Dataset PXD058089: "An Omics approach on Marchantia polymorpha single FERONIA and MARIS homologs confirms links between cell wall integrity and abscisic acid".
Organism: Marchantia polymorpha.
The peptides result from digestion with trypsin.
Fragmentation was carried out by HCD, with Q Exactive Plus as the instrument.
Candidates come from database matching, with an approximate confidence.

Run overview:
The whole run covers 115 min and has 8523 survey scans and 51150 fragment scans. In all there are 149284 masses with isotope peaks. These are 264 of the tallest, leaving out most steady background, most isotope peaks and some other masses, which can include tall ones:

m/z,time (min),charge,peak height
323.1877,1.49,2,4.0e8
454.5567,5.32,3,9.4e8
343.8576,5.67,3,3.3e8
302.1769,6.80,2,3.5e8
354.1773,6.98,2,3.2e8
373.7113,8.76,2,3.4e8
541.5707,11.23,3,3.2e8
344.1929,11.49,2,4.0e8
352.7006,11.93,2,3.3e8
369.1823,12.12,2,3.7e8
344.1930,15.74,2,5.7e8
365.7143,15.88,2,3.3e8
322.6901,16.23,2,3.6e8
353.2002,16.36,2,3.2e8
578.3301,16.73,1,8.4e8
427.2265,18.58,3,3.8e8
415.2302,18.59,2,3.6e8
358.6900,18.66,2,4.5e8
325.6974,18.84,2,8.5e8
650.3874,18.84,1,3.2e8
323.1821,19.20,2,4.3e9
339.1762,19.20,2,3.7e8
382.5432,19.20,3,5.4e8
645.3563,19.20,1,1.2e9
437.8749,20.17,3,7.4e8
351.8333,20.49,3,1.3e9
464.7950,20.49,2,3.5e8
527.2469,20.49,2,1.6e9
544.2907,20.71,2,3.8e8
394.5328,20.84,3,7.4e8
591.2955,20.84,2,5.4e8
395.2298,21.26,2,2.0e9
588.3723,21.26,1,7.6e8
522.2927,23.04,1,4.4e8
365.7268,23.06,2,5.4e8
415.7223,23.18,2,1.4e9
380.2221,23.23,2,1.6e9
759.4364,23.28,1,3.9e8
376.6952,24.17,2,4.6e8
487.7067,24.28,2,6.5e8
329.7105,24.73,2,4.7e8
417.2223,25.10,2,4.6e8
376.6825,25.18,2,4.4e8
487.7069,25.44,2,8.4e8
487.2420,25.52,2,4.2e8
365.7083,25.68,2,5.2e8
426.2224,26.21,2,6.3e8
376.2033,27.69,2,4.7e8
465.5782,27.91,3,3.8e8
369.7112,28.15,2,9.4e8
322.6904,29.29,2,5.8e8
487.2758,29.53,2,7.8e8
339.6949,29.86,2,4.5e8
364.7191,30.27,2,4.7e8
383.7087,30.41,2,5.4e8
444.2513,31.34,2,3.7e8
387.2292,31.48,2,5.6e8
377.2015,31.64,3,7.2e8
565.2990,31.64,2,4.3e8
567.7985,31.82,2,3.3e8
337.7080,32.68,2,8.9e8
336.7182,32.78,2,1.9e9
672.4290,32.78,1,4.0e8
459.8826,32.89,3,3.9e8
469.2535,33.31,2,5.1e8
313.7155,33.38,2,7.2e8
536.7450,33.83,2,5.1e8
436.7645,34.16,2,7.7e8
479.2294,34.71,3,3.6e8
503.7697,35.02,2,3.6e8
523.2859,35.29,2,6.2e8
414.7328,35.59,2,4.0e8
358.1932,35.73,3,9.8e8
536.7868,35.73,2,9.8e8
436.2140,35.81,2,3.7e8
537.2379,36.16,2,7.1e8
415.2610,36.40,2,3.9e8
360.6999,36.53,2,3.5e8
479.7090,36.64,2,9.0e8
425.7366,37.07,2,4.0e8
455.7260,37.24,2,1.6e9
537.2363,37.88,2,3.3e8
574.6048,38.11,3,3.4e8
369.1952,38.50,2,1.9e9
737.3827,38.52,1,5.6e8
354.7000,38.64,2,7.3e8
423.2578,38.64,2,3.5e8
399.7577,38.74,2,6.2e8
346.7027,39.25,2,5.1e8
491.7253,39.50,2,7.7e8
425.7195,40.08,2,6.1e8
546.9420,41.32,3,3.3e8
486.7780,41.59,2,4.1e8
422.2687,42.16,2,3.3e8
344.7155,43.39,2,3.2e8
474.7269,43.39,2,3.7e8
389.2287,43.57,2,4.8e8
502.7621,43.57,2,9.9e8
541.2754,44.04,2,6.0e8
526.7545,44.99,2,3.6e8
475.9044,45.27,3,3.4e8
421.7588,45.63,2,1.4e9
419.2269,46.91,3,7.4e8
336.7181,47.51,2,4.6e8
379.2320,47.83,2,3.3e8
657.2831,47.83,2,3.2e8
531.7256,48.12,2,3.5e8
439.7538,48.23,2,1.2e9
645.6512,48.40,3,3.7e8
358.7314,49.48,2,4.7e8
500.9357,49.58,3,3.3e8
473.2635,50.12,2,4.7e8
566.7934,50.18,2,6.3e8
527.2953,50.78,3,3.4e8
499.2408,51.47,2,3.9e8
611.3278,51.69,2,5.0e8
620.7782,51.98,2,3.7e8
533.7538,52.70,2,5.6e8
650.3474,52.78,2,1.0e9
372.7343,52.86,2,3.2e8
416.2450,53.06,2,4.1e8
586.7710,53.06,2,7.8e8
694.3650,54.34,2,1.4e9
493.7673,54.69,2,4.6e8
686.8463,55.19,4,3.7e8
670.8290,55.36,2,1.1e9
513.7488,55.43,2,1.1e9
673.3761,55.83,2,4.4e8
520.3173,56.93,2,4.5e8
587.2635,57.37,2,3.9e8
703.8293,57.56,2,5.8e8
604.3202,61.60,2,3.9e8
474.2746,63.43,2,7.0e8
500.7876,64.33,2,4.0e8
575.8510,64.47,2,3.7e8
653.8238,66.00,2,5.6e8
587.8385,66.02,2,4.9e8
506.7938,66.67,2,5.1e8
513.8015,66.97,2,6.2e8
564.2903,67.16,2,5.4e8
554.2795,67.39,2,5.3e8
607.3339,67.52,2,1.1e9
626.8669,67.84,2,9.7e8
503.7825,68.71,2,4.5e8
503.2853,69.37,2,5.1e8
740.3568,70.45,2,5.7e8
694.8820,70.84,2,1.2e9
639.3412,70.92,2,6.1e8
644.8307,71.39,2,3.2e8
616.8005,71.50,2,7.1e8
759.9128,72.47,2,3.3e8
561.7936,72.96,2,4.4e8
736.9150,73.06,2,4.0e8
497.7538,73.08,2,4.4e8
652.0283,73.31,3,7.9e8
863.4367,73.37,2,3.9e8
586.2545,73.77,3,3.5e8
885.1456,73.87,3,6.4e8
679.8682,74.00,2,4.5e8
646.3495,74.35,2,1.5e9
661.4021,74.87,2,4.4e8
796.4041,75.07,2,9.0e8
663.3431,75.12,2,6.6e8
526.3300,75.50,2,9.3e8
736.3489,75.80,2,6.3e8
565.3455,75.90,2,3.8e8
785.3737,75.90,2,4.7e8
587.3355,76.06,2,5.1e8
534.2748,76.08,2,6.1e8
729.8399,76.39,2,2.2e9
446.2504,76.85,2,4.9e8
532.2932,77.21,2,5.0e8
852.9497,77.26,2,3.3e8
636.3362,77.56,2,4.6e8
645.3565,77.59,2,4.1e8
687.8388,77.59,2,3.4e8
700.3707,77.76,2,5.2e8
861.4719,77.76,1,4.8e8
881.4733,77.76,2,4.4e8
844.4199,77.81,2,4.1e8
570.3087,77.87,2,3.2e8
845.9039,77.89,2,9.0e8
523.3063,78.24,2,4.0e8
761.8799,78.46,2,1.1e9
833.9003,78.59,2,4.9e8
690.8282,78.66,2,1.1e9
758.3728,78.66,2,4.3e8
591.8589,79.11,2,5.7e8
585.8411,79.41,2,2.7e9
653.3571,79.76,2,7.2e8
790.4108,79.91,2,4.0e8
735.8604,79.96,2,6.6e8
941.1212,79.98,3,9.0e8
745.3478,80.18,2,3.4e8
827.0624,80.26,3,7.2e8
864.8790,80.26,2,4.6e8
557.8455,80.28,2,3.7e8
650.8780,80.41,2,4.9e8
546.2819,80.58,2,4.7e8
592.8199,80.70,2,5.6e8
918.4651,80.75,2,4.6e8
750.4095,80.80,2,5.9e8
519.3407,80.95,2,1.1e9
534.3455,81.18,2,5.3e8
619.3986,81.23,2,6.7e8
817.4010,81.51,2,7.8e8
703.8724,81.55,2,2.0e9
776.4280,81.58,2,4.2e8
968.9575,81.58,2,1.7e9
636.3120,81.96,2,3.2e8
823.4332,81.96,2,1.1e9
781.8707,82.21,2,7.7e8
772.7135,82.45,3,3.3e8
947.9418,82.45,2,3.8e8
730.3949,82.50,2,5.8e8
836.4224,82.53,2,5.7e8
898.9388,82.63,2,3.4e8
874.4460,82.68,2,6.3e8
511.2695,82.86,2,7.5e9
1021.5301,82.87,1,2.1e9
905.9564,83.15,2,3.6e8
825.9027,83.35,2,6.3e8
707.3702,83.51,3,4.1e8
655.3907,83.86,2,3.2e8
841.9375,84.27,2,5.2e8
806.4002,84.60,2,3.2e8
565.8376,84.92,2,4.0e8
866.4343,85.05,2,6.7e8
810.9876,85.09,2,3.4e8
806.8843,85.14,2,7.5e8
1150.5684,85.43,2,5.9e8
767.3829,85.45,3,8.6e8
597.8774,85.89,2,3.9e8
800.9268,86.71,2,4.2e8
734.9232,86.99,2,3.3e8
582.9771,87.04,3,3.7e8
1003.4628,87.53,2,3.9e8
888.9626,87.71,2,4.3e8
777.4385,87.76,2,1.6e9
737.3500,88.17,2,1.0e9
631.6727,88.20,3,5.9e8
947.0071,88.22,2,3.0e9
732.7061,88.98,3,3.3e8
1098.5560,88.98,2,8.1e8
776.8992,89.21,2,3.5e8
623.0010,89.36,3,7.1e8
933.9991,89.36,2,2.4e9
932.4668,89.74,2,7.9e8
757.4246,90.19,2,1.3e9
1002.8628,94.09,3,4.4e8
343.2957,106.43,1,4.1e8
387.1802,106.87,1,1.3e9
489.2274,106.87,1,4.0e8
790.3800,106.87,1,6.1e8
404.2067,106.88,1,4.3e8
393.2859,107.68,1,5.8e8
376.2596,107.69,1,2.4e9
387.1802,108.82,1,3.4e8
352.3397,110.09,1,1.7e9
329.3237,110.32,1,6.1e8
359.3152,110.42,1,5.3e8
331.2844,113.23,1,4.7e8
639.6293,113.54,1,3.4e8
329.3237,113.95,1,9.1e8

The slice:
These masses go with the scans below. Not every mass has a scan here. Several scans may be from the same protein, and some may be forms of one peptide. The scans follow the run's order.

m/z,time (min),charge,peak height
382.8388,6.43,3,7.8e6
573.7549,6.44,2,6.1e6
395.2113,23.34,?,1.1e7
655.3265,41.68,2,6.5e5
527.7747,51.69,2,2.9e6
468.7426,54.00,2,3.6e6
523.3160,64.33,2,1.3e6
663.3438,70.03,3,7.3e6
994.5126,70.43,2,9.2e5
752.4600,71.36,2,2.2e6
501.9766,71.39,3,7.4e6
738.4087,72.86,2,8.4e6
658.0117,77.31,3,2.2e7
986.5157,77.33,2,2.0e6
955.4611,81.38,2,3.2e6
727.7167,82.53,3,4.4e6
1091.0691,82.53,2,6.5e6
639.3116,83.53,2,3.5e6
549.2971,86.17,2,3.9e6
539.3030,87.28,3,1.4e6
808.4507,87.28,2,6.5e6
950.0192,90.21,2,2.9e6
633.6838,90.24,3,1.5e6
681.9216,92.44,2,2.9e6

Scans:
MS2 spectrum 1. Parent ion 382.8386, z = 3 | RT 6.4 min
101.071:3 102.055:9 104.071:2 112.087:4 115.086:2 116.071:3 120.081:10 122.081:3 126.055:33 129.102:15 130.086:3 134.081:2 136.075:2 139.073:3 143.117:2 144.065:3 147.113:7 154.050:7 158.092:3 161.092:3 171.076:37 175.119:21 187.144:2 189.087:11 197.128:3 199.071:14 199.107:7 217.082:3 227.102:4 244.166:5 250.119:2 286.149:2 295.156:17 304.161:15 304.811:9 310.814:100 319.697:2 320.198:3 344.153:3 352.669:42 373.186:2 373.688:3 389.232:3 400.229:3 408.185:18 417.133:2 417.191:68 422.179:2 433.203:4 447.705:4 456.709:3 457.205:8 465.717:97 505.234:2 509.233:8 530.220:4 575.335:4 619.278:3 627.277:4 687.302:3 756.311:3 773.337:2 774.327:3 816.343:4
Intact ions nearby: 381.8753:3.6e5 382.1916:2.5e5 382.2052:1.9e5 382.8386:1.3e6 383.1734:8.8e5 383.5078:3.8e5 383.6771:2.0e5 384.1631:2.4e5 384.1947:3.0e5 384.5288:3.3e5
What each peak is: 175.119 y1 +R, 304.161 y2 +E, 433.203 y3 +E, 295.156 y4(2+) +R, 352.669 y5(2+) +D, 417.191 y6(2+) +E, 465.717 y7(2+) +P, 310.814 y7(3+), 509.233 y8(2+) +S, 217.082 b2 +ES, 422.179 b7(2+), 158.092 y1-17, 286.149 y2-18, 687.302 y5-17, 344.153 y5-17(2+), 816.343 y6-17, 408.185 y6-18(2+), 456.709 y7-18(2+), 457.205 y7-17(2+), 199.071 b2-18, 102.055 a1, 189.087 a2, 199.107 internal-PE-28, 227.102 internal-PE, 530.220 internal-EDRE, 627.277 internal-PEDRE, 756.311 internal-PEDREE, 112.087 R-17 immonium
Candidate: ESPEDREER
Assignment confidence: 99%
From: Vacuolar protein sorting-associated protein 11 homolog (Mp_3g04110, A0AAF6AX99)

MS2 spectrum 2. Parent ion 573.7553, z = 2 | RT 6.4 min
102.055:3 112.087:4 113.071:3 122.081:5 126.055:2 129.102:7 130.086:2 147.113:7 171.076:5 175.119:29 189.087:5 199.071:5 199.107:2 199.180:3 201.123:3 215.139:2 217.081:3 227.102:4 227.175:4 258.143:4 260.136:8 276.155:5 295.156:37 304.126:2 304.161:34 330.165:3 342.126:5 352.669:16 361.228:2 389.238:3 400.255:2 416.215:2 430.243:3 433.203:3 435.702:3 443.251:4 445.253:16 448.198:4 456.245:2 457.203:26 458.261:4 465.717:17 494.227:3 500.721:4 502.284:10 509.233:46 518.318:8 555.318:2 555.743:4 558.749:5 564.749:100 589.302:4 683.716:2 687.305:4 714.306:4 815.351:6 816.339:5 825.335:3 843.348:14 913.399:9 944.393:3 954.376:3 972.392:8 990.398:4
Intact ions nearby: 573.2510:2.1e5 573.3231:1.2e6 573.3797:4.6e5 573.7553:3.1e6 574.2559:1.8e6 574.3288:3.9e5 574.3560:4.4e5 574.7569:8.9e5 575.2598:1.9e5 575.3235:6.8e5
Same neutral mass as scan 1, in a different charge state and at about the same time. Shared peaks include scan 1's b2, y1, y2, y3, y4(2+), y5(2+), y7(2+) and y8(2+).
What each peak is: 175.119 y1 +R, 304.161 y2 +E, 433.203 y3 +E, 589.302 y4 +R, 295.156 y4(2+), 352.669 y5(2+) +D, 465.717 y7(2+) +PE, 509.233 y8(2+) +S, 217.081 b2 +ES, 714.306 b6, 843.348 b7 +E, 972.392 b8 +E, 687.305 y5-17, 913.399 y7-17, 457.203 y7-17(2+), 500.721 y8-17(2+), 199.071 b2-18, 825.335 b7-18, 954.376 b8-18, 102.055 a1, 189.087 a2, 815.351 a7, 944.393 a8, 564.749 precursor-18(2+), 199.107 internal-PE-28, 227.102 internal-PE, 112.087 R-17 immonium
Candidate: ESPEDREER
Assignment confidence: 98%
From: Vacuolar protein sorting-associated protein 11 homolog (Mp_3g04110, A0AAF6AX99)

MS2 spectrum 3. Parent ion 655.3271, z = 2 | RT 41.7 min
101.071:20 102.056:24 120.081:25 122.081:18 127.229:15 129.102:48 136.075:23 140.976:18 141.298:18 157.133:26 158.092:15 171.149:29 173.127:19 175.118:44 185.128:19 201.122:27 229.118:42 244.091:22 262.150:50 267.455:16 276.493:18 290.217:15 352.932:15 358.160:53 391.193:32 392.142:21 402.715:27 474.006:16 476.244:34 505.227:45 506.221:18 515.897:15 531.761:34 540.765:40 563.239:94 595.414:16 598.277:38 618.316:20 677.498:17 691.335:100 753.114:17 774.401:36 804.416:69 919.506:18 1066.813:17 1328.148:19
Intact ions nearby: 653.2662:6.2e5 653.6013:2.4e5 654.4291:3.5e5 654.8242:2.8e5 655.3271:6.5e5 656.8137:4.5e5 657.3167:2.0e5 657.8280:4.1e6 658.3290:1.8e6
What each peak is: 175.118 y1 +R, 262.150 y2 +S, 391.193 y3 +E, 506.221 y4 +D, 563.239 y5 +G, 691.335 y6 +K, 804.416 y7 +I, 402.715 y7(2+), 476.244 y8(2+) +F, 540.765 y9(2+) +E, 598.277 y10(2+) +D, 229.118 b2 +LD, 358.160 b3 +E, 505.227 b4 +F, 618.316 b5 +I, 158.092 y1-17, 531.761 y9-18(2+), 201.122 a2, 392.142 internal-DEF, 102.056 E immonium, 120.081 F immonium
Candidate: LDEFIKGDESR selected as M+1
Assignment confidence: 99%
From: Vacuolar protein sorting-associated protein 11 homolog (Mp_3g04110, A0AAF6AX99)

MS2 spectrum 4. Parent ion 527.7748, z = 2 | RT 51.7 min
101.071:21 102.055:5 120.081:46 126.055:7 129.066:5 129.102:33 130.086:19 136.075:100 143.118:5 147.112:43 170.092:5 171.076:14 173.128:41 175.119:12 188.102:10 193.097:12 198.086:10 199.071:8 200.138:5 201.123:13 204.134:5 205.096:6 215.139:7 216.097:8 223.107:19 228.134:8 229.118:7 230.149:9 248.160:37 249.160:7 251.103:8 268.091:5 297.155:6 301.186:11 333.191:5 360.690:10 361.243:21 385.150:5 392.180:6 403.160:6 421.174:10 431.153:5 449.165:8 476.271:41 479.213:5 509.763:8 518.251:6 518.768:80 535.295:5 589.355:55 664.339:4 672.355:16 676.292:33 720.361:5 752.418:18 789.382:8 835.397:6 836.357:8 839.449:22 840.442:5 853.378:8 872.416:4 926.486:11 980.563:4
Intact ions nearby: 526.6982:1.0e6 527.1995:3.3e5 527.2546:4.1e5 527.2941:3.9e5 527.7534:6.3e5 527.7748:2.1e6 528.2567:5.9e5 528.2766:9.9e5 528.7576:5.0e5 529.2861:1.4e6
What each peak is: 147.112 y1 +K, 248.160 y2 +T, 361.243 y3 +I, 476.271 y4 +D, 589.355 y5 +L, 752.418 y6 +Y, 839.449 y7 +S, 926.486 y8 +S, 216.097 b2 +QS, 129.102 y1-18, 130.086 y1-17, 230.149 y2-18, 198.086 b2-18, 199.071 b2-17, 449.165 b4-17, 676.292 b6-18, 789.382 b7-18, 101.071 a1, 188.102 a2, 518.768 precursor-18(2+), 201.123 internal-LD-28, 215.139 internal-IT, 223.107 internal-SY-28, 229.118 internal-LD, 251.103 internal-SY, 392.180 internal-YLD, 479.213 internal-SYLD, 136.075 Y immonium
Candidate: QSSYLDITK
Assignment confidence: 99%
From: Uncharacterized protein (AXG93_4280s1090, A0A176WLM3)

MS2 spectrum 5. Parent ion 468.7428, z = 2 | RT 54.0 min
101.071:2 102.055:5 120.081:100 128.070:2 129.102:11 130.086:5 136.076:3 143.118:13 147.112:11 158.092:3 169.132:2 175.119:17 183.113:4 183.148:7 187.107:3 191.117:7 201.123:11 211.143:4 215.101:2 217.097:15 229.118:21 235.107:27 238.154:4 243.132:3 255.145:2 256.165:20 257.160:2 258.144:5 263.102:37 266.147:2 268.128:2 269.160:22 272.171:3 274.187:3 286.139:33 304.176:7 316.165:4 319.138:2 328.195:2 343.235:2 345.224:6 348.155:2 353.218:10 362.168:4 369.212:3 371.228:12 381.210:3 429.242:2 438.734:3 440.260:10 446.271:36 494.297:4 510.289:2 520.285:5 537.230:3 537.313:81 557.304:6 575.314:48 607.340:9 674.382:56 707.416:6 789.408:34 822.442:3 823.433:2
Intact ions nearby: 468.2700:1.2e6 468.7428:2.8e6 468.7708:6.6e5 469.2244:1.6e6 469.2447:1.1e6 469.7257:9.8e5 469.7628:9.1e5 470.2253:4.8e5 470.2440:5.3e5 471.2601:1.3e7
What each peak is: 175.119 y1 +R, 274.187 y2 +V, 345.224 y3 +A, 446.271 y4 +T, 575.314 y5 +E, 674.382 y6 +V, 789.408 y7 +D, 263.102 b2 +FD, 362.168 b3 +V, 158.092 y1-17, 257.160 y2-17, 328.195 y3-17, 429.242 y4-17, 557.304 y5-18, 235.107 a2, 187.107 internal-DV-28, 201.123 internal-VE-28, 215.101 internal-DV, 229.118 internal-VE, 102.055 E immonium, 120.081 F immonium
Candidate: FDVETAVR
Assignment confidence: 99%
From: Vacuolar protein sorting-associated protein 11 homolog (Mp_3g04110, A0AAF6AX99)

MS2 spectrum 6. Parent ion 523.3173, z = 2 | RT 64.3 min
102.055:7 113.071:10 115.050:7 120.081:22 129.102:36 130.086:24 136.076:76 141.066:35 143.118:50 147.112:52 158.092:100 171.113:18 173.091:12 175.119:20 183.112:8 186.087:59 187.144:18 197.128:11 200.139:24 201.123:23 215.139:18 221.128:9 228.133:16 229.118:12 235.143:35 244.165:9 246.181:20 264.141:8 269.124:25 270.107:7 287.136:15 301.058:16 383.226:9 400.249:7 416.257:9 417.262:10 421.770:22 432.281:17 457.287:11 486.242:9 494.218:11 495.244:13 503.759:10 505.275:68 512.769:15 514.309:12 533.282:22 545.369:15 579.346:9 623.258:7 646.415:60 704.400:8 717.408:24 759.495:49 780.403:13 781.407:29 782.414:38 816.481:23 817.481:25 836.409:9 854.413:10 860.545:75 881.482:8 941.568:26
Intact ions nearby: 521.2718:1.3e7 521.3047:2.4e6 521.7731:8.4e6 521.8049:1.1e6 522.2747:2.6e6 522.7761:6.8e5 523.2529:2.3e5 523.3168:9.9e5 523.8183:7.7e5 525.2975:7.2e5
What each peak is: 147.112 y1 +K, 246.181 y2 +V, 432.281 y4 +SV, 545.369 y5 +L, 646.415 y6 +T, 759.495 y7 +L, 860.545 y8 +T, 186.087 b2 +NA, 287.136 b3 +T, 129.102 y1-18, 130.086 y1-17, 421.770 y8-18(2+), 457.287 y9-18(2+), 269.124 b3-18, 270.107 b3-17, 158.092 a2, 514.309 precursor-18(2+)
Candidate: NATLTLSVVK
Assignment confidence: 99%
From: Vacuolar protein sorting-associated protein 11 homolog (Mp_3g04110, A0AAF6AX99)

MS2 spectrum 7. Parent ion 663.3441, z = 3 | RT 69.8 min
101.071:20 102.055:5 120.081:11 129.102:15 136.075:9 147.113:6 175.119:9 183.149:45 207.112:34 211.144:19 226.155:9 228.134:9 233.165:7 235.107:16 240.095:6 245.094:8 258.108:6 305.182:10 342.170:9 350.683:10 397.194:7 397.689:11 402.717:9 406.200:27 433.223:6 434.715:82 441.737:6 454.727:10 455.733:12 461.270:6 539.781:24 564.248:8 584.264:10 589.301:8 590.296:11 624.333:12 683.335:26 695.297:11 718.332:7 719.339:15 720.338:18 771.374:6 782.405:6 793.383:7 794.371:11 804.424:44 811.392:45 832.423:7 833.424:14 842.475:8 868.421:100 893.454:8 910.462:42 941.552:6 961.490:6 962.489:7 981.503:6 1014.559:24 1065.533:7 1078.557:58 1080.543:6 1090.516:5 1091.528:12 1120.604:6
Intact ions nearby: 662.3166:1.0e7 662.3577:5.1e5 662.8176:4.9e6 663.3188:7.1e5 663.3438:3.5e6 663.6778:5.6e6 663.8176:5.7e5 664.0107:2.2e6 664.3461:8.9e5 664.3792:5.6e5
What each peak is: 147.113 y1 +K, 305.182 y3 +TG, 461.270 y5 +GV, 624.333 y6 +Y, 771.374 y7 +M[+15.9949], 868.421 y8 +P, 434.715 y8(2+), 981.503 y9 +L, 1078.557 y10 +P, 539.781 y10(2+), 226.155 b2 +PK, 584.264 b5 +QDD, 683.335 b6 +V, 342.170 b6(2+), 811.392 b7 +Q, 406.200 b7(2+), 910.462 b8 +V, 455.733 b8(2+), 1120.604 b10 +PL, 129.102 y1-18, 804.424 y8-64, 402.717 y8-64(2+), 1014.559 y10-64, 793.383 b7-18, 794.371 b7-17, 397.194 b7-18(2+), 397.689 b7-17(2+), 833.424 b15-18(2+), 183.149 internal-PL-28, 211.144 internal-PL, 228.134 internal-VQ, 245.094 internal-PM[+15.9949], 564.248 internal-PM[+15.9949]YGV, 101.071 Q immonium, 136.075 Y immonium
Candidate: PKQDDVQVPLPM[+15.9949]YGVTGK
Assignment confidence: 99%
From: Uncharacterized protein (AXG93_4280s1090, A0A176WLM3)

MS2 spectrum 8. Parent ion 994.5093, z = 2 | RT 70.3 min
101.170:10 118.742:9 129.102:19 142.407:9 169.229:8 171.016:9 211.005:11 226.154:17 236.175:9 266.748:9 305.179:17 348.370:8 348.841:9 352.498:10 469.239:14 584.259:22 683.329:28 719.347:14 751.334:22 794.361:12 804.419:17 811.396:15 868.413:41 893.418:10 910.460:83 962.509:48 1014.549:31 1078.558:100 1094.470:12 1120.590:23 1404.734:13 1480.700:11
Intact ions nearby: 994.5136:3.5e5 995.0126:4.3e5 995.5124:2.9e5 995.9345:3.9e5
The same neutral mass as scan 7, at another charge and at about the same time. Shared peaks include that scan's b5, b6, b7, b8, b10, y3, y8 and y10.
What each peak is: 305.179 y3 +TGK, 868.413 y8, 1078.558 y10 +PL, 1404.734 y13 +VQV, 226.154 b2 +PK, 469.239 b4 +QD, 584.259 b5 +D, 683.329 b6 +V, 811.396 b7 +Q, 910.460 b8 +V, 1120.590 b10 +PL, 129.102 y1-18, 804.419 y8-64, 1014.549 y10-64, 794.361 b7-17, 893.418 b8-17, 962.509 precursor-64(2+)
Candidate: PKQDDVQVPLPM[+15.9949]YGVTGK
Assignment confidence: 85%
From: Uncharacterized protein (AXG93_4280s1090, A0A176WLM3)

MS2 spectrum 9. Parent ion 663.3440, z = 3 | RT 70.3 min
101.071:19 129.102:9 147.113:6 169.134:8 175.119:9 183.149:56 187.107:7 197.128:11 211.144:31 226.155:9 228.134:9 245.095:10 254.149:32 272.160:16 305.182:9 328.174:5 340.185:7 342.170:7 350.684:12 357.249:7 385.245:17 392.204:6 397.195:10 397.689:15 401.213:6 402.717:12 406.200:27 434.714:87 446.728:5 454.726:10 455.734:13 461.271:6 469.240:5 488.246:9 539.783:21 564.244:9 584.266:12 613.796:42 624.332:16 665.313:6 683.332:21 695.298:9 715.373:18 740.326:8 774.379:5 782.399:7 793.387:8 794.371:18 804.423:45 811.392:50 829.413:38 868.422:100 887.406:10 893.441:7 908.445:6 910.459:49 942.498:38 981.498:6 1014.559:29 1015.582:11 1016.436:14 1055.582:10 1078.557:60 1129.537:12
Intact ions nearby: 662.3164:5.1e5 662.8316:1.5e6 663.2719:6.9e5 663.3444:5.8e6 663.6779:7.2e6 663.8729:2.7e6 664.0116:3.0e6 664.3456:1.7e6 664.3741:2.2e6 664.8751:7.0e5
Same precursor as scan 7. Shared peaks include that scan's y3, y5, y6, y8, y8(2+), y9, y10 and y10(2+).
What each peak is: 147.113 y1 +K, 305.182 y3 +TG, 461.271 y5 +GV, 624.332 y6 +Y, 868.422 y8 +PM[+15.9949], 434.714 y8(2+), 981.498 y9 +L, 1078.557 y10 +P, 539.783 y10(2+), 226.155 b2 +PK, 469.240 b4 +QD, 584.266 b5 +D, 683.332 b6 +V, 342.170 b6(2+), 811.392 b7 +Q, 406.200 b7(2+), 910.459 b8 +V, 455.734 b8(2+), 129.102 y1-18, 187.107 y2-17, 804.423 y8-64, 402.717 y8-64(2+), 1014.559 y10-64, 793.387 b7-18, 794.371 b7-17, 397.195 b7-18(2+), 397.689 b7-17(2+), 893.441 b8-17, 446.728 b8-18(2+), 169.134 internal-VP-28, 183.149 internal-PL-28, 197.128 internal-VP, 211.144 internal-PL, 228.134 internal-VQ, 245.095 internal-PM[+15.9949], 564.244 internal-PM[+15.9949]YGV, 101.071 Q immonium
Candidate: PKQDDVQVPLPM[+15.9949]YGVTGK
Assignment confidence: 98%
From: Uncharacterized protein (AXG93_4280s1090, A0A176WLM3)

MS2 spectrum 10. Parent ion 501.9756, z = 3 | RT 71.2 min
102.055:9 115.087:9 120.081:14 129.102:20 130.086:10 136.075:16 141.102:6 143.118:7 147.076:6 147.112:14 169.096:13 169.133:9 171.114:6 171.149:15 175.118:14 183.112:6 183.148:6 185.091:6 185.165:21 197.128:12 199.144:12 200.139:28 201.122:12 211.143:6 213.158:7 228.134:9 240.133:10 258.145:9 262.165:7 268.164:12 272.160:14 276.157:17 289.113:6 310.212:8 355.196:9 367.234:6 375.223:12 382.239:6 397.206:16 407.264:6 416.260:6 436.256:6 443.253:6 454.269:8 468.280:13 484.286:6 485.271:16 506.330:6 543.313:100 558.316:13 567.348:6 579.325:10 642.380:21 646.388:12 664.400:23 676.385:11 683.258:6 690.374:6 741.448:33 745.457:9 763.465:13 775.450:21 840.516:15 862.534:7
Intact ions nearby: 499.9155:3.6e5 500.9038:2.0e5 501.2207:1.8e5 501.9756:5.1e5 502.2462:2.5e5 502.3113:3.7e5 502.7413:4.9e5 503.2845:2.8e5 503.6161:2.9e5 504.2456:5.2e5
What each peak is: 147.112 y1 +K, 276.157 y2 +E, 375.223 y3 +V, 543.313 y5 +PA, 272.160 y5(2+), 642.380 y6 +V, 741.448 y7 +V, 840.516 y8 +V, 416.260 y12(3+), 258.145 b2 +EK, 355.196 b3 +P, 454.269 b4 +V, 664.400 b6 +PI, 763.465 b7 +V, 382.239 b7(2+), 862.534 b8 +V, 129.102 y1-18, 130.086 y1-17, 240.133 b2-18, 169.096 b3-18(2+), 436.256 b4-18, 646.388 b6-18, 745.457 b7-18, 102.055 a1, 143.118 internal-AV-28, 169.133 internal-PV-28, 171.114 internal-AV, 171.149 internal-VV-28, 183.148 internal-PI-28, 185.165 internal-IV-28, 197.128 internal-PV, 199.144 internal-VV, 211.143 internal-PI, 213.158 internal-IV, 268.164 internal-VPA, 310.212 internal-VPI, 367.234 internal-VVPA, 397.206 internal-PAVE, 407.264 internal-PVPI, 506.330 internal-PVPIV
Candidate: EKPVPIVVVPAVEK
Assignment confidence: 99%
From: Vacuolar protein sorting-associated protein 11 homolog (Mp_3g04110, A0AAF6AX99)

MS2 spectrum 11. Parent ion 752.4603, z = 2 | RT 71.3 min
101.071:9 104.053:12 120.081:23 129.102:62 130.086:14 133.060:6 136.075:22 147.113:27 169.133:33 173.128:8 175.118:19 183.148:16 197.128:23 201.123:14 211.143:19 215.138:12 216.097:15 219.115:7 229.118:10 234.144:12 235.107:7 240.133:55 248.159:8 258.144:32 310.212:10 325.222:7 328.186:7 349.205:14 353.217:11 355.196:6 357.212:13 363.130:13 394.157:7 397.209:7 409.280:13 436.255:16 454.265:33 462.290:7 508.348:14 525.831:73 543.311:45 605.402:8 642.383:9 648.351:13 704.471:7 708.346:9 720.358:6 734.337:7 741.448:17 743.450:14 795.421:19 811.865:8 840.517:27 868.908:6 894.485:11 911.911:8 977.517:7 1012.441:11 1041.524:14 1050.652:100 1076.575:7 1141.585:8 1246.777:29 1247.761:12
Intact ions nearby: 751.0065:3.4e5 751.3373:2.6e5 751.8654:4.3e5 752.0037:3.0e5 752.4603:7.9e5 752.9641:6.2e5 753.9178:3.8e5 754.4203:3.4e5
Same neutral mass as scan 10, at another charge and at about the same time. Recurring here: scan 10's b2, b3, b4, y1, y5, y6, y7 and y8.
What each peak is: 147.113 y1 +K, 543.311 y5, 642.383 y6 +V, 741.448 y7 +V, 840.517 y8 +V, 1050.652 y10 +PI, 525.831 y10(2+), 1246.777 y12 +PV, 258.144 b2 +EK, 355.196 b3 +P, 454.265 b4 +V, 129.102 y1-18, 130.086 y1-17, 357.212 y3-18, 240.133 b2-18, 436.255 b4-18, 743.450 precursor-18(2+), 169.133 internal-PV-28, 183.148 internal-PI-28, 197.128 internal-PV, 201.123 internal-VE-28, 211.143 internal-PI, 229.118 internal-VE, 310.212 internal-VPI, 325.222 internal-KPV, 397.209 internal-PAVE, 409.280 internal-VPIV, 508.348 internal-PIVVV, 605.402 internal-PVPIVV
Candidate: EKPVPIVVVPAVEK
Assignment confidence: 99%
From: Vacuolar protein sorting-associated protein 11 homolog (Mp_3g04110, A0AAF6AX99)
Likely interfering peptide: TNM[+15.9949]VM[+15.9949]VFGEITTK [z=2] - 216.097 b2, 248.159 y2, 349.205 y3, 363.130 b3, 462.290 y4, 648.351 y6, 795.421 y7, 894.485 y8, 1041.524 y9

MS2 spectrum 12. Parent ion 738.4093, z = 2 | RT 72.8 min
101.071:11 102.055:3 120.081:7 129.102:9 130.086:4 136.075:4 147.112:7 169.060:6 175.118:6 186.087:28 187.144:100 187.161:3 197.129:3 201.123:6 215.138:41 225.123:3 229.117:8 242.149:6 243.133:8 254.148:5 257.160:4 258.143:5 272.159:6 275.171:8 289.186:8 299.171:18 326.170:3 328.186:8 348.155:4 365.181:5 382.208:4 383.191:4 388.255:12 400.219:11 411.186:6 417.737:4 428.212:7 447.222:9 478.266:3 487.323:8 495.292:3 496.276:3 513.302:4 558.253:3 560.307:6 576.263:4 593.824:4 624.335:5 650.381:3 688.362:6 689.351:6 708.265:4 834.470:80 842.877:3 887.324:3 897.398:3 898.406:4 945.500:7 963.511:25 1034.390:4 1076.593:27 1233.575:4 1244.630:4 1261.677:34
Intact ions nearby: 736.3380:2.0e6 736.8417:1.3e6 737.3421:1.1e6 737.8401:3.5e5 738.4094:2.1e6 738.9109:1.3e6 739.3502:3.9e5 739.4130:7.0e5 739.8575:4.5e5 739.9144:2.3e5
What each peak is: 147.112 y1 +K, 275.171 y2 +Q, 388.255 y3 +I, 487.323 y4 +V, 650.381 y5 +Y, 834.470 y7 +PS, 417.737 y7(2+), 963.511 y8 +E, 1076.593 y9 +L, 1261.677 y11 +GQ, 215.138 b2 +TI, 272.159 b3 +G, 400.219 b4 +Q, 513.302 b5 +L, 129.102 y1-18, 130.086 y1-17, 257.160 y2-18, 258.143 y2-17, 945.500 y8-18, 593.824 y10-18(2+), 197.129 b2-18, 254.148 b3-18, 382.208 b4-18, 383.191 b4-17, 495.292 b5-18, 496.276 b5-17, 624.335 b6-18, 187.144 a2, 186.087 internal-GQ, 225.123 internal-LE-18, 242.149 internal-QL, 243.133 internal-LE, 299.171 internal-IGQ, 348.155 internal-PSY, 428.212 internal-GQLE, 447.222 internal-PSYV, 560.307 internal-PSYVI, 688.362 internal-PSYVIQ, 101.071 Q immonium, 102.055 E immonium, 136.075 Y immonium
Candidate: TIGQLEPSYVIQK
Assignment confidence: 99%
From: Vacuolar protein sorting-associated protein 11 homolog (Mp_3g04110, A0AAF6AX99)

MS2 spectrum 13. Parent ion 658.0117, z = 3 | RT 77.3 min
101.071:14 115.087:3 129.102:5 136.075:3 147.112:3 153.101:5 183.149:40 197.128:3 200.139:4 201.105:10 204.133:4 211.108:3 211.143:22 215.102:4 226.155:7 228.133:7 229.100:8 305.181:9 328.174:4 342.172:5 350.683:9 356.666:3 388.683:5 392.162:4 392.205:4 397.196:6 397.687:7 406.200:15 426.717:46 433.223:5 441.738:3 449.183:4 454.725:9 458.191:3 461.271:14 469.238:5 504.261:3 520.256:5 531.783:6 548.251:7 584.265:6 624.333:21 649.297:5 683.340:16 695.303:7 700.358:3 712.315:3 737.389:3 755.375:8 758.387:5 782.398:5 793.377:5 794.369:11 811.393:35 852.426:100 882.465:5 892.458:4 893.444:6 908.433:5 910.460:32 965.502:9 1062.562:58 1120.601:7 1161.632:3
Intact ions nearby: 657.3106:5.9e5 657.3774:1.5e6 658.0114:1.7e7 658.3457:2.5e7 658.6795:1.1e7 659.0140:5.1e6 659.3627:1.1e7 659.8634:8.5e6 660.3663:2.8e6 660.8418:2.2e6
Relative to scan 8, this peptide measures about 15.99 Da lighter. The peaks in common include scan 8's b2, b4, b5, b6, b7, b8, b10 and y3. Shifted by that mass: scan 8's y8 to 852.426, y10 to 1062.562.
What each peak is: 147.112 y1 +K, 204.133 y2 +G, 305.181 y3 +T, 461.271 y5 +GV, 624.333 y6 +Y, 755.375 y7 +M, 852.426 y8 +P, 426.717 y8(2+), 965.502 y9 +L, 1062.562 y10 +P, 531.783 y10(2+), 1161.632 y11 +V, 226.155 b2 +PK, 469.238 b4 +QD, 584.265 b5 +D, 683.340 b6 +V, 342.172 b6(2+), 811.393 b7 +Q, 406.200 b7(2+), 910.460 b8 +V, 504.261 b9(2+) +P, 1120.601 b10 +L, 129.102 y1-18, 793.377 b7-18, 794.369 b7-17, 397.196 b7-18(2+), 397.687 b7-17(2+), 892.458 b8-18, 882.465 a8, 183.149 internal-PL-28, 197.128 internal-VP, 200.139 internal-VQ-28, 201.105 internal-PM-28, 211.143 internal-PL, 215.102 internal-DV, 228.133 internal-VQ, 229.100 internal-PM, 392.162 internal-PMY, 449.183 internal-PMYG, 548.251 internal-PMYGV, 649.297 internal-PMYGVT, 101.071 Q immonium, 136.075 Y immonium
Candidate: PKQDDVQVPLPMYGVTGK
Assignment confidence: 99%
From: Uncharacterized protein (AXG93_4280s1090, A0A176WLM3)

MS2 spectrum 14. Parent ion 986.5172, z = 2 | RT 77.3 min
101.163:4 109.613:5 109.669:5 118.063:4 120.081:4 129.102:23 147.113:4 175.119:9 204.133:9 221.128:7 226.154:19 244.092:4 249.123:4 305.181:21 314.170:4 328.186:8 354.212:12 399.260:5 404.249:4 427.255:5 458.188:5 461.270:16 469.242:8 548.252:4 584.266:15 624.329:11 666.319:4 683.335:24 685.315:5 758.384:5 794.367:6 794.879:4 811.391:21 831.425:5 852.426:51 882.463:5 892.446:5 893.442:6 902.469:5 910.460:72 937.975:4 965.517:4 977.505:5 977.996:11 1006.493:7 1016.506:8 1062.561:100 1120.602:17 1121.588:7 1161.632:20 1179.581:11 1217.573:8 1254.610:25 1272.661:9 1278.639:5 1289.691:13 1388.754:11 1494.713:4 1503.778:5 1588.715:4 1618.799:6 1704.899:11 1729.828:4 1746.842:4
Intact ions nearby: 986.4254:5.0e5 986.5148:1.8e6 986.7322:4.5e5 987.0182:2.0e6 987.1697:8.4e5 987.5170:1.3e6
The same neutral mass as scan 13, at another charge and at about the same time. The peaks in common include that scan's y2, y3, y5, y6, y8, y9, y10 and y11.
What each peak is: 147.113 y1 +K, 204.133 y2 +G, 305.181 y3 +T, 404.249 y4 +V, 461.270 y5 +G, 624.329 y6 +Y, 852.426 y8 +PM, 965.517 y9 +L, 1062.561 y10 +P, 1161.632 y11 +V, 1289.691 y12 +Q, 1388.754 y13 +V, 1503.778 y14 +D, 1618.799 y15 +D, 937.975 y17(2+) +KQ, 226.154 b2 +PK, 354.212 b3 +Q, 469.242 b4 +D, 584.266 b5 +D, 683.335 b6 +V, 811.391 b7 +Q, 910.460 b8 +V, 1120.602 b10 +PL, 129.102 y1-18, 1272.661 y12-17, 1729.828 y16-17, 794.367 b7-17, 892.446 b8-18, 893.442 b8-17, 1494.713 b13-17, 882.463 a8, 977.505 precursor-18(2+), 977.996 precursor-17(2+), 244.092 internal-QD, 458.188 internal-QDDV, 548.252 internal-PMYGV
Candidate: PKQDDVQVPLPMYGVTGK
Assignment confidence: 99%
From: Uncharacterized protein (AXG93_4280s1090, A0A176WLM3)

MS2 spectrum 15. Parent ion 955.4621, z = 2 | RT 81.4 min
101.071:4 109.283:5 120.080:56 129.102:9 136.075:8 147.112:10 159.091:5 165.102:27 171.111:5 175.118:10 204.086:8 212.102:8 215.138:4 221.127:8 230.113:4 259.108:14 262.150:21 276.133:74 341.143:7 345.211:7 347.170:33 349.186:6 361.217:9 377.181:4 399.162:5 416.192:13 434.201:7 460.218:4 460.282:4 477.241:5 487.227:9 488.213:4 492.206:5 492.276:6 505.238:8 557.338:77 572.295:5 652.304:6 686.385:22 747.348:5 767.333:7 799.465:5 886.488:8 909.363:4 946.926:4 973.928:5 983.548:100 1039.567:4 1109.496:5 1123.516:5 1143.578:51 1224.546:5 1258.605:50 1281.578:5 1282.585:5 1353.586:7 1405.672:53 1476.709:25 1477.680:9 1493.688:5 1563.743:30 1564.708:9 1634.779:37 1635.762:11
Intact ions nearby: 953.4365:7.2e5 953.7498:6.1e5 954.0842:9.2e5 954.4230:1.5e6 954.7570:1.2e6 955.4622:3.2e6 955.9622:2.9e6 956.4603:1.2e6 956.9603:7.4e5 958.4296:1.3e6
What each peak is: 175.118 y1 +R, 262.150 y2 +S, 361.217 y3 +V, 460.282 y4 +V, 557.338 y5 +P, 686.385 y6 +E, 799.465 y7 +L, 886.488 y8 +S, 983.548 y9 +P, 492.276 y9(2+), 1143.578 y10 +C[+57.0215], 572.295 y10(2+), 1258.605 y11 +D, 1405.672 y12 +F, 1476.709 y13 +A, 1563.743 y14 +S, 1634.779 y15 +A, 276.133 b2 +FQ, 347.170 b3 +A, 434.201 b4 +S, 505.238 b5 +A, 652.304 b6 +F, 767.333 b7 +D, 259.108 b2-17, 416.192 b4-18, 487.227 b5-18, 488.213 b5-17, 477.241 a5, 212.102 internal-ASA-18, 230.113 internal-ASA, 377.181 internal-ASAF, 101.071 Q immonium, 120.080 F immonium
Candidate: FQASAFDC[+57.0215]PSLEPVVSR
Assignment confidence: 99%
From: Uncharacterized protein (AXG93_2528s1980, A0A176WNV0)

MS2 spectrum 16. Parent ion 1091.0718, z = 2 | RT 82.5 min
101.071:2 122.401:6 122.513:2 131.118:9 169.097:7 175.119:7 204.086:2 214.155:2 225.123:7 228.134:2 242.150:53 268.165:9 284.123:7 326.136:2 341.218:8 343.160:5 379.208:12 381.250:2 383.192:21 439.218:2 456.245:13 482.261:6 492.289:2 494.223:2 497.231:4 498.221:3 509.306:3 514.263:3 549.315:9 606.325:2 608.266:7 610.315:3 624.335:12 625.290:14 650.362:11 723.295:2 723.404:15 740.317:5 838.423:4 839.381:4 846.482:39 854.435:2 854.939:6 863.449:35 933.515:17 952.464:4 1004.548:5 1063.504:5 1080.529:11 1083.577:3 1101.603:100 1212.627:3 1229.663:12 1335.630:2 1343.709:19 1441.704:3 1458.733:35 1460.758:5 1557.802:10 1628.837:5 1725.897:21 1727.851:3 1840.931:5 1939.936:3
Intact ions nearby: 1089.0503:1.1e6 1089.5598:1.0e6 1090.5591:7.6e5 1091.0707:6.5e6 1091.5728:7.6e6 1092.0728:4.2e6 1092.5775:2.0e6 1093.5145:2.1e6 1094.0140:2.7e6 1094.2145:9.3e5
What each peak is: 175.119 y1 +R, 379.208 y3 +GF, 492.289 y4 +L, 549.315 y5 +G, 650.362 y6 +T, 846.482 y8 +PV, 933.515 y9 +S, 1004.548 y10 +A, 1101.603 y11 +P, 1229.663 y12 +Q, 1343.709 y13 +N, 1458.733 y14 +D, 1557.802 y15 +V, 1628.837 y16 +A, 1725.897 y17 +P, 863.449 y17(2+), 1840.931 y18 +D, 242.150 b2 +LQ, 341.218 b3 +V, 456.245 b4 +D, 624.335 b6 +PA, 723.404 b7 +V, 838.423 b8 +D, 952.464 b9 +N, 1080.529 b10 +Q, 1212.627 y12-17, 1441.704 y14-17, 854.939 y17-17(2+), 225.123 b2-17, 439.218 b4-17, 606.325 b6-18, 1063.504 b10-17, 214.155 a2, 169.097 internal-PA, 228.134 internal-QV, 268.165 internal-PAV, 284.123 internal-DPA, 343.160 internal-QVD, 383.192 internal-VDPA, 625.290 internal-PAVDNQ, 101.071 Q immonium
Candidate: LQVDPAVDNQPASPVTGLGFR
Assignment confidence: 99%
From: Vacuolar protein sorting-associated protein 11 homolog (Mp_3g04110, A0AAF6AX99)

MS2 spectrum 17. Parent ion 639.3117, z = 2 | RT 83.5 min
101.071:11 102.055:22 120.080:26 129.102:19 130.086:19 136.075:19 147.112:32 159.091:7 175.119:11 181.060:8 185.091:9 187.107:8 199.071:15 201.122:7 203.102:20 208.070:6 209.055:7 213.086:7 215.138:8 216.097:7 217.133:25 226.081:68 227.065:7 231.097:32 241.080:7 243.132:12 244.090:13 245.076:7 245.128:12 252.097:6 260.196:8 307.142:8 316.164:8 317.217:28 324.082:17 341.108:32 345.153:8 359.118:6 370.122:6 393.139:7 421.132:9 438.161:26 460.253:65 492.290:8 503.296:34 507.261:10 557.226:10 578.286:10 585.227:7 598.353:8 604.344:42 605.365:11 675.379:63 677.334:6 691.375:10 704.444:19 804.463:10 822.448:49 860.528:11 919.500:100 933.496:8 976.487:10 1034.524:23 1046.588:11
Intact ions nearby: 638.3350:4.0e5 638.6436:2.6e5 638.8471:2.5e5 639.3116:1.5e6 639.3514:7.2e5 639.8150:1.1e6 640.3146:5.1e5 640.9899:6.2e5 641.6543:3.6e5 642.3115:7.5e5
What each peak is: 147.112 y1 +K, 260.196 y2 +L, 317.217 y3 +G, 503.296 y4 +W, 604.344 y5 +T, 675.379 y6 +A, 822.448 y7 +F, 919.500 y8 +P, 460.253 y8(2+), 1034.524 y9 +D, 244.090 b2 +EN, 359.118 b3 +D, 129.102 y1-18, 130.086 y1-17, 226.081 b2-18, 227.065 b2-17, 341.108 b3-18, 438.161 b4-18, 585.227 b5-18, 102.055 a1, 216.097 a2, 185.091 internal-DP-28, 213.086 internal-DP, 217.133 internal-PF-28, 245.128 internal-PF, 316.164 internal-PFA, 345.153 internal-TWG, 120.080 F immonium, 159.091 W immonium
Candidate: ENDPFATWGLK
Assignment confidence: 99%
From: Vacuolar protein sorting-associated protein 11 homolog (Mp_3g04110, A0AAF6AX99)

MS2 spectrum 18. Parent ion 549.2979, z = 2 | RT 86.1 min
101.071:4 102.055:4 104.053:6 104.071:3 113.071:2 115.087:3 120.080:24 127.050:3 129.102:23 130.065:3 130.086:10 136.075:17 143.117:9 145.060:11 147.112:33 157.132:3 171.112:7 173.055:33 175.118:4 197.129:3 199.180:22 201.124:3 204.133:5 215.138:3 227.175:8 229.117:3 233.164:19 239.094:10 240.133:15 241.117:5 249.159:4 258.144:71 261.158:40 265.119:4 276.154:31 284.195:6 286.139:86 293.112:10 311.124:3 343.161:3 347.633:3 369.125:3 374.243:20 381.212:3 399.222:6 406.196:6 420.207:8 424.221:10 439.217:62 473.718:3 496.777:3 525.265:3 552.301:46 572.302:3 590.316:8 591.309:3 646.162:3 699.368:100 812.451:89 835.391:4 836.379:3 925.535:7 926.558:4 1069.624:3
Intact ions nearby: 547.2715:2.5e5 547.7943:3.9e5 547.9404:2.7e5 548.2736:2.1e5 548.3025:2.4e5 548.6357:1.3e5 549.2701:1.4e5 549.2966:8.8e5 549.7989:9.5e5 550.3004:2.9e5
What each peak is: 147.112 y1 +K, 276.154 y2 +E, 439.217 y3 +Y, 552.301 y4 +L, 699.368 y5 +F, 812.451 y6 +L, 925.535 y7 +L, 173.055 b2 +DG, 286.139 b3 +L, 399.222 b4 +L, 129.102 y1-18, 130.086 y1-17, 381.212 b4-18, 145.060 a2, 258.144 a3, 143.117 internal-GL-28, 171.112 internal-GL, 199.180 internal-LL-28, 227.175 internal-LL, 233.164 internal-LF-28, 261.158 internal-LF, 265.119 internal-YE-28, 284.195 internal-GLL, 293.112 internal-YE, 374.243 internal-LLF, 406.196 internal-LYE, 424.221 internal-FLY, 102.055 E immonium, 120.080 F immonium, 136.075 Y immonium
Candidate: DGLLFLYEK
Assignment confidence: 99%
From: Vacuolar protein sorting-associated protein 11 homolog (Mp_3g04110, A0AAF6AX99)

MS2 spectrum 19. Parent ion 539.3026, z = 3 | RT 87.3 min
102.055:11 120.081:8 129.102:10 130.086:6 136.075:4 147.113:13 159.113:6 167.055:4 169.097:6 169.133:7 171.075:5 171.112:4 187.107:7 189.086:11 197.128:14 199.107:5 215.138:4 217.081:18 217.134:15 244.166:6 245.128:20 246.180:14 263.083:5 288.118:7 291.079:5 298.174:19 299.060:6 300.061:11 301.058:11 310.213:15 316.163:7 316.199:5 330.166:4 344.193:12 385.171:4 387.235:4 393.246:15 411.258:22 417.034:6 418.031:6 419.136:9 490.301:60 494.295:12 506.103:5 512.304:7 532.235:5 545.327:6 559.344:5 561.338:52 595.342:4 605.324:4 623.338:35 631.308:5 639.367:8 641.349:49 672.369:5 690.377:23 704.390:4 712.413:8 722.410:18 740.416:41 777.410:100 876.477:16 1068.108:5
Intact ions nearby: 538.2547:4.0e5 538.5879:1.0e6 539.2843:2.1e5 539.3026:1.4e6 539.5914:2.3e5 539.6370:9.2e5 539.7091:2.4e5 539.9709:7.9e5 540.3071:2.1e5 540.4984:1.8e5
What each peak is: 147.113 y1 +K, 246.180 y2 +V, 393.246 y3 +F, 197.128 y3(2+), 490.301 y4 +P, 561.338 y5 +A, 690.377 y6 +E, 777.410 y7 +S, 876.477 y8 +V, 199.107 b2 +TP, 298.174 b3 +V, 411.258 b4 +L, 512.304 b5 +T, 641.349 b6 +E, 740.416 b7 +V, 129.102 y1-18, 130.086 y1-17, 672.369 y6-18, 494.295 b5-18, 623.338 b6-18, 722.410 b7-18, 171.112 a2, 159.113 internal-VS-28, 169.097 internal-AP, 187.107 internal-VS, 189.086 internal-SE-28, 215.138 internal-LT, 217.081 internal-SE, 217.134 internal-PF-28, 245.128 internal-PF, 288.118 internal-SEA, 310.213 internal-PVL, 316.163 internal-APF, 330.166 internal-TEV, 344.193 internal-PFV, 385.171 internal-SEAP, 639.367 internal-PVLTEV, 102.055 E immonium, 120.081 F immonium
Candidate: TPVLTEVVSEAPFVK
Assignment confidence: 99%
From: Vacuolar protein sorting-associated protein 11 homolog (Mp_3g04110, A0AAF6AX99)

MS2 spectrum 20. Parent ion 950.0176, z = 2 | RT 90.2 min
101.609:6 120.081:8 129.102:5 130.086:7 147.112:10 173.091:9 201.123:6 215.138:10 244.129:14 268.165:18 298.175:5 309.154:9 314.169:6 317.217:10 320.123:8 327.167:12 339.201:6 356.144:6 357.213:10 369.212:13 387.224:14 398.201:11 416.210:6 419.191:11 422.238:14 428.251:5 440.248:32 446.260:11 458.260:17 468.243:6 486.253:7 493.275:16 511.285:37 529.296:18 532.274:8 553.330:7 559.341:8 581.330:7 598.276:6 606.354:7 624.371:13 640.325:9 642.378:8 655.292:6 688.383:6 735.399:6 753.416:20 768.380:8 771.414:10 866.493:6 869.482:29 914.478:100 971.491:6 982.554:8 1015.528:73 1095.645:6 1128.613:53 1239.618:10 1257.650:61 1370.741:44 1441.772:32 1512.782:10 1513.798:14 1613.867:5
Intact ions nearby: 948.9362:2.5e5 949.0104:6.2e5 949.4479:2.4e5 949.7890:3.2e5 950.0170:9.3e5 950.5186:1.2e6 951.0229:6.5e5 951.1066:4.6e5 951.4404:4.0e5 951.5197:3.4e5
What each peak is: 147.112 y1 +K, 317.217 y3 +GI, 446.260 y4 +E, 559.341 y5 +L, 688.383 y6 +E, 914.478 y8 +PE, 1015.528 y9 +T, 1128.613 y10 +L, 1257.650 y11 +E, 1370.741 y12 +L, 1441.772 y13 +A, 1613.867 y15 +TA, 173.091 b2 +AT, 387.224 b4 +IT, 458.260 b5 +A, 529.296 b6 +A, 642.378 b7 +L, 771.414 b8 +E, 129.102 y1-18, 130.086 y1-17, 428.251 y4-18, 268.165 b3-18, 369.212 b4-18, 440.248 b5-18, 511.285 b6-18, 624.371 b7-18, 753.416 b8-18, 866.493 b9-18, 215.138 internal-TI, 244.129 internal-TAA, 314.169 internal-ALE, 356.144 internal-PEE, 357.213 internal-ITAA, 655.292 internal-PEELEG
Candidate: ATITAALELTPEELEGIK
Assignment confidence: 99%
From: Uncharacterized protein (AXG93_4280s1090, A0A176WLM3)

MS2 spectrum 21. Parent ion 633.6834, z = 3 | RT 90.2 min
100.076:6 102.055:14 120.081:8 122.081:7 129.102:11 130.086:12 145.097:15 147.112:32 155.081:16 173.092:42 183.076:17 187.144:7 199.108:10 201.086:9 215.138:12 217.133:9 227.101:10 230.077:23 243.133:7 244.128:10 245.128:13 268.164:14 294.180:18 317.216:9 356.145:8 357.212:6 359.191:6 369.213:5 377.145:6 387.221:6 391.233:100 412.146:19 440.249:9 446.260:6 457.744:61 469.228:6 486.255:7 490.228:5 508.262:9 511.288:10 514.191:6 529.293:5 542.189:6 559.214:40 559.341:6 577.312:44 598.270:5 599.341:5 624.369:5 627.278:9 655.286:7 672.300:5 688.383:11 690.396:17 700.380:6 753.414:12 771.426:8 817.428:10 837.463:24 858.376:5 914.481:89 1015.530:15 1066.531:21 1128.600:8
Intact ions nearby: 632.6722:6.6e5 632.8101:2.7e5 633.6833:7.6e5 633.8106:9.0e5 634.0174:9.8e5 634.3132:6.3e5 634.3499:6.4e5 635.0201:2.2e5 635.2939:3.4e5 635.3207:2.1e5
The same neutral mass as scan 20, at another charge and at about the same time. Shared peaks include that scan's y1, y3, y4, y5, y6, y8, y9 and y10.
What each peak is: 147.112 y1 +K, 317.216 y3 +GI, 446.260 y4 +E, 559.341 y5 +L, 688.383 y6 +E, 817.428 y7 +E, 914.481 y8 +P, 457.744 y8(2+), 1015.530 y9 +T, 508.262 y9(2+), 1128.600 y10 +L, 173.092 b2 +AT, 387.221 b4 +IT, 529.293 b6 +AA, 771.426 b8 +LE, 129.102 y1-18, 130.086 y1-17, 155.081 b2-18, 268.164 b3-18, 369.213 b4-18, 440.249 b5-18, 511.288 b6-18, 624.369 b7-18, 753.414 b8-18, 145.097 a2, 187.144 internal-TI-28, 199.108 internal-TP, 215.138 internal-TI, 227.101 internal-PE, 243.133 internal-LE, 244.128 internal-TAA, 356.145 internal-PEE, 357.212 internal-ITAA, 469.228 internal-PEEL, 598.270 internal-PEELE, 102.055 E immonium
Candidate: ATITAALELTPEELEGIK
Assignment confidence: 99%
From: Uncharacterized protein (AXG93_4280s1090, A0A176WLM3)

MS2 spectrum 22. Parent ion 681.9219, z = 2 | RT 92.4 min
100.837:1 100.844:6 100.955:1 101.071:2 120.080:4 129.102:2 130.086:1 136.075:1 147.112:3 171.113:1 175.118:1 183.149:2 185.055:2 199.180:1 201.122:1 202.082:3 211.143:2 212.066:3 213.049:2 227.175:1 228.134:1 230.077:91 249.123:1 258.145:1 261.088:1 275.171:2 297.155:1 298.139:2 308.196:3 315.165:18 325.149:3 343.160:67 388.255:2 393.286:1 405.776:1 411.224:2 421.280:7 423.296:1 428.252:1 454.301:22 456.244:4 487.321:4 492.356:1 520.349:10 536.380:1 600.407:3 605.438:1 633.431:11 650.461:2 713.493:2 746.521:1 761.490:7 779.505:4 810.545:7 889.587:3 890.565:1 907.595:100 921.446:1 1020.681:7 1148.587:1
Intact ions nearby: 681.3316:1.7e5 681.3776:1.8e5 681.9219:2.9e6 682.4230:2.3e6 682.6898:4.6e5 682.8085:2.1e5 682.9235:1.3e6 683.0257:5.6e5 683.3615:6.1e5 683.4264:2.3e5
What each peak is: 147.112 y1 +K, 275.171 y2 +Q, 388.255 y3 +L, 487.321 y4 +V, 600.407 y5 +I, 713.493 y6 +L, 810.545 y7 +P, 405.776 y7(2+), 907.595 y8 +P, 454.301 y8(2+), 1020.681 y9 +L, 230.077 b2 +DN, 343.160 b3 +L, 456.244 b4 +L, 129.102 y1-18, 130.086 y1-17, 258.145 y2-17, 890.565 y8-17, 212.066 b2-18, 213.049 b2-17, 325.149 b3-18, 202.082 a2, 315.165 a3, 428.252 a4, 183.149 internal-LP-28, 199.180 internal-LL-28, 211.143 internal-LP, 227.175 internal-LL, 228.134 internal-NL, 308.196 internal-LPP, 421.280 internal-LLPP, 423.296 internal-PLIV, 520.349 internal-PPLIV, 536.380 internal-PLIVL, 633.431 internal-PPLIVL, 101.071 Q immonium
Candidate: DNLLPPLIVLQK
Assignment confidence: 99%
From: Vacuolar protein sorting-associated protein 11 homolog (Mp_3g04110, A0AAF6AX99)

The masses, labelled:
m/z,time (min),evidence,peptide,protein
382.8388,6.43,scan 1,ESPEDREER,Vacuolar protein sorting-associated protein 11 homolog (A0AAF6AX99)
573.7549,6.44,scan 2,ESPEDREER,Vacuolar protein sorting-associated protein 11 homolog (A0AAF6AX99)
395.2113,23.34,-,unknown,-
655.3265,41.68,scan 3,LDEFIKGDESR selected as M+1,Vacuolar protein sorting-associated protein 11 homolog (A0AAF6AX99)
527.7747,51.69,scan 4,QSSYLDITK,Uncharacterized protein (A0A176WLM3)
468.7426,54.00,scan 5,FDVETAVR,Vacuolar protein sorting-associated protein 11 homolog (A0AAF6AX99)
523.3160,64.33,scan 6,NATLTLSVVK,Vacuolar protein sorting-associated protein 11 homolog (A0AAF6AX99)
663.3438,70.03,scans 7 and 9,PKQDDVQVPLPM[+15.9949]YGVTGK,Uncharacterized protein (A0A176WLM3)
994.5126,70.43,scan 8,PKQDDVQVPLPM[+15.9949]YGVTGK,Uncharacterized protein (A0A176WLM3)
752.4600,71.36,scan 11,EKPVPIVVVPAVEK,Vacuolar protein sorting-associated protein 11 homolog (A0AAF6AX99)
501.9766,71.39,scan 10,EKPVPIVVVPAVEK,Vacuolar protein sorting-associated protein 11 homolog (A0AAF6AX99)
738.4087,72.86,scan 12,TIGQLEPSYVIQK,Vacuolar protein sorting-associated protein 11 homolog (A0AAF6AX99)
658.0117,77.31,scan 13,PKQDDVQVPLPMYGVTGK,Uncharacterized protein (A0A176WLM3)
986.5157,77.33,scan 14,PKQDDVQVPLPMYGVTGK,Uncharacterized protein (A0A176WLM3)
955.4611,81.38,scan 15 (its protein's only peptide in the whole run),FQASAFDC[+57.0215]PSLEPVVSR,Uncharacterized protein (A0A176WNV0) (rests on one peptide)
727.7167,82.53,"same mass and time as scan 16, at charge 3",LQVDPAVDNQPASPVTGLGFR,Vacuolar protein sorting-associated protein 11 homolog (A0AAF6AX99)
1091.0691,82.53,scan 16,LQVDPAVDNQPASPVTGLGFR,Vacuolar protein sorting-associated protein 11 homolog (A0AAF6AX99)
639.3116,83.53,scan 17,ENDPFATWGLK,Vacuolar protein sorting-associated protein 11 homolog (A0AAF6AX99)
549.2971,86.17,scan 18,DGLLFLYEK,Vacuolar protein sorting-associated protein 11 homolog (A0AAF6AX99)
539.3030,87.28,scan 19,TPVLTEVVSEAPFVK,Vacuolar protein sorting-associated protein 11 homolog (A0AAF6AX99)
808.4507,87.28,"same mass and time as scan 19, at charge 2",TPVLTEVVSEAPFVK,Vacuolar protein sorting-associated protein 11 homolog (A0AAF6AX99)
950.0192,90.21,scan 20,ATITAALELTPEELEGIK,Uncharacterized protein (A0A176WLM3)
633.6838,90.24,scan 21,ATITAALELTPEELEGIK,Uncharacterized protein (A0A176WLM3)
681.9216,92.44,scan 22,DNLLPPLIVLQK,Vacuolar protein sorting-associated protein 11 homolog (A0AAF6AX99)

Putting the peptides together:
- Scans 1, 2, 3, 5, 6, 10, 11, 12, 16, 17, 18, 19 and 22: 11 peptides of Vacuolar protein sorting-associated protein 11 homolog (Mp_3g04110, A0AAF6AX99). These scans cover residues 173-193, 396-408, 452-462, 468-475, 624-638, 655-665, 685-707, 744-752, 819-830 and 834-843 of its 998 residues.
- Scans 4, 7, 8, 9, 13, 14, 20 and 21: 3 peptides of Uncharacterized protein (AXG93_4280s1090, A0A176WLM3). These scans cover residues 47-64, 124-132 and 167-184 of its 306 residues.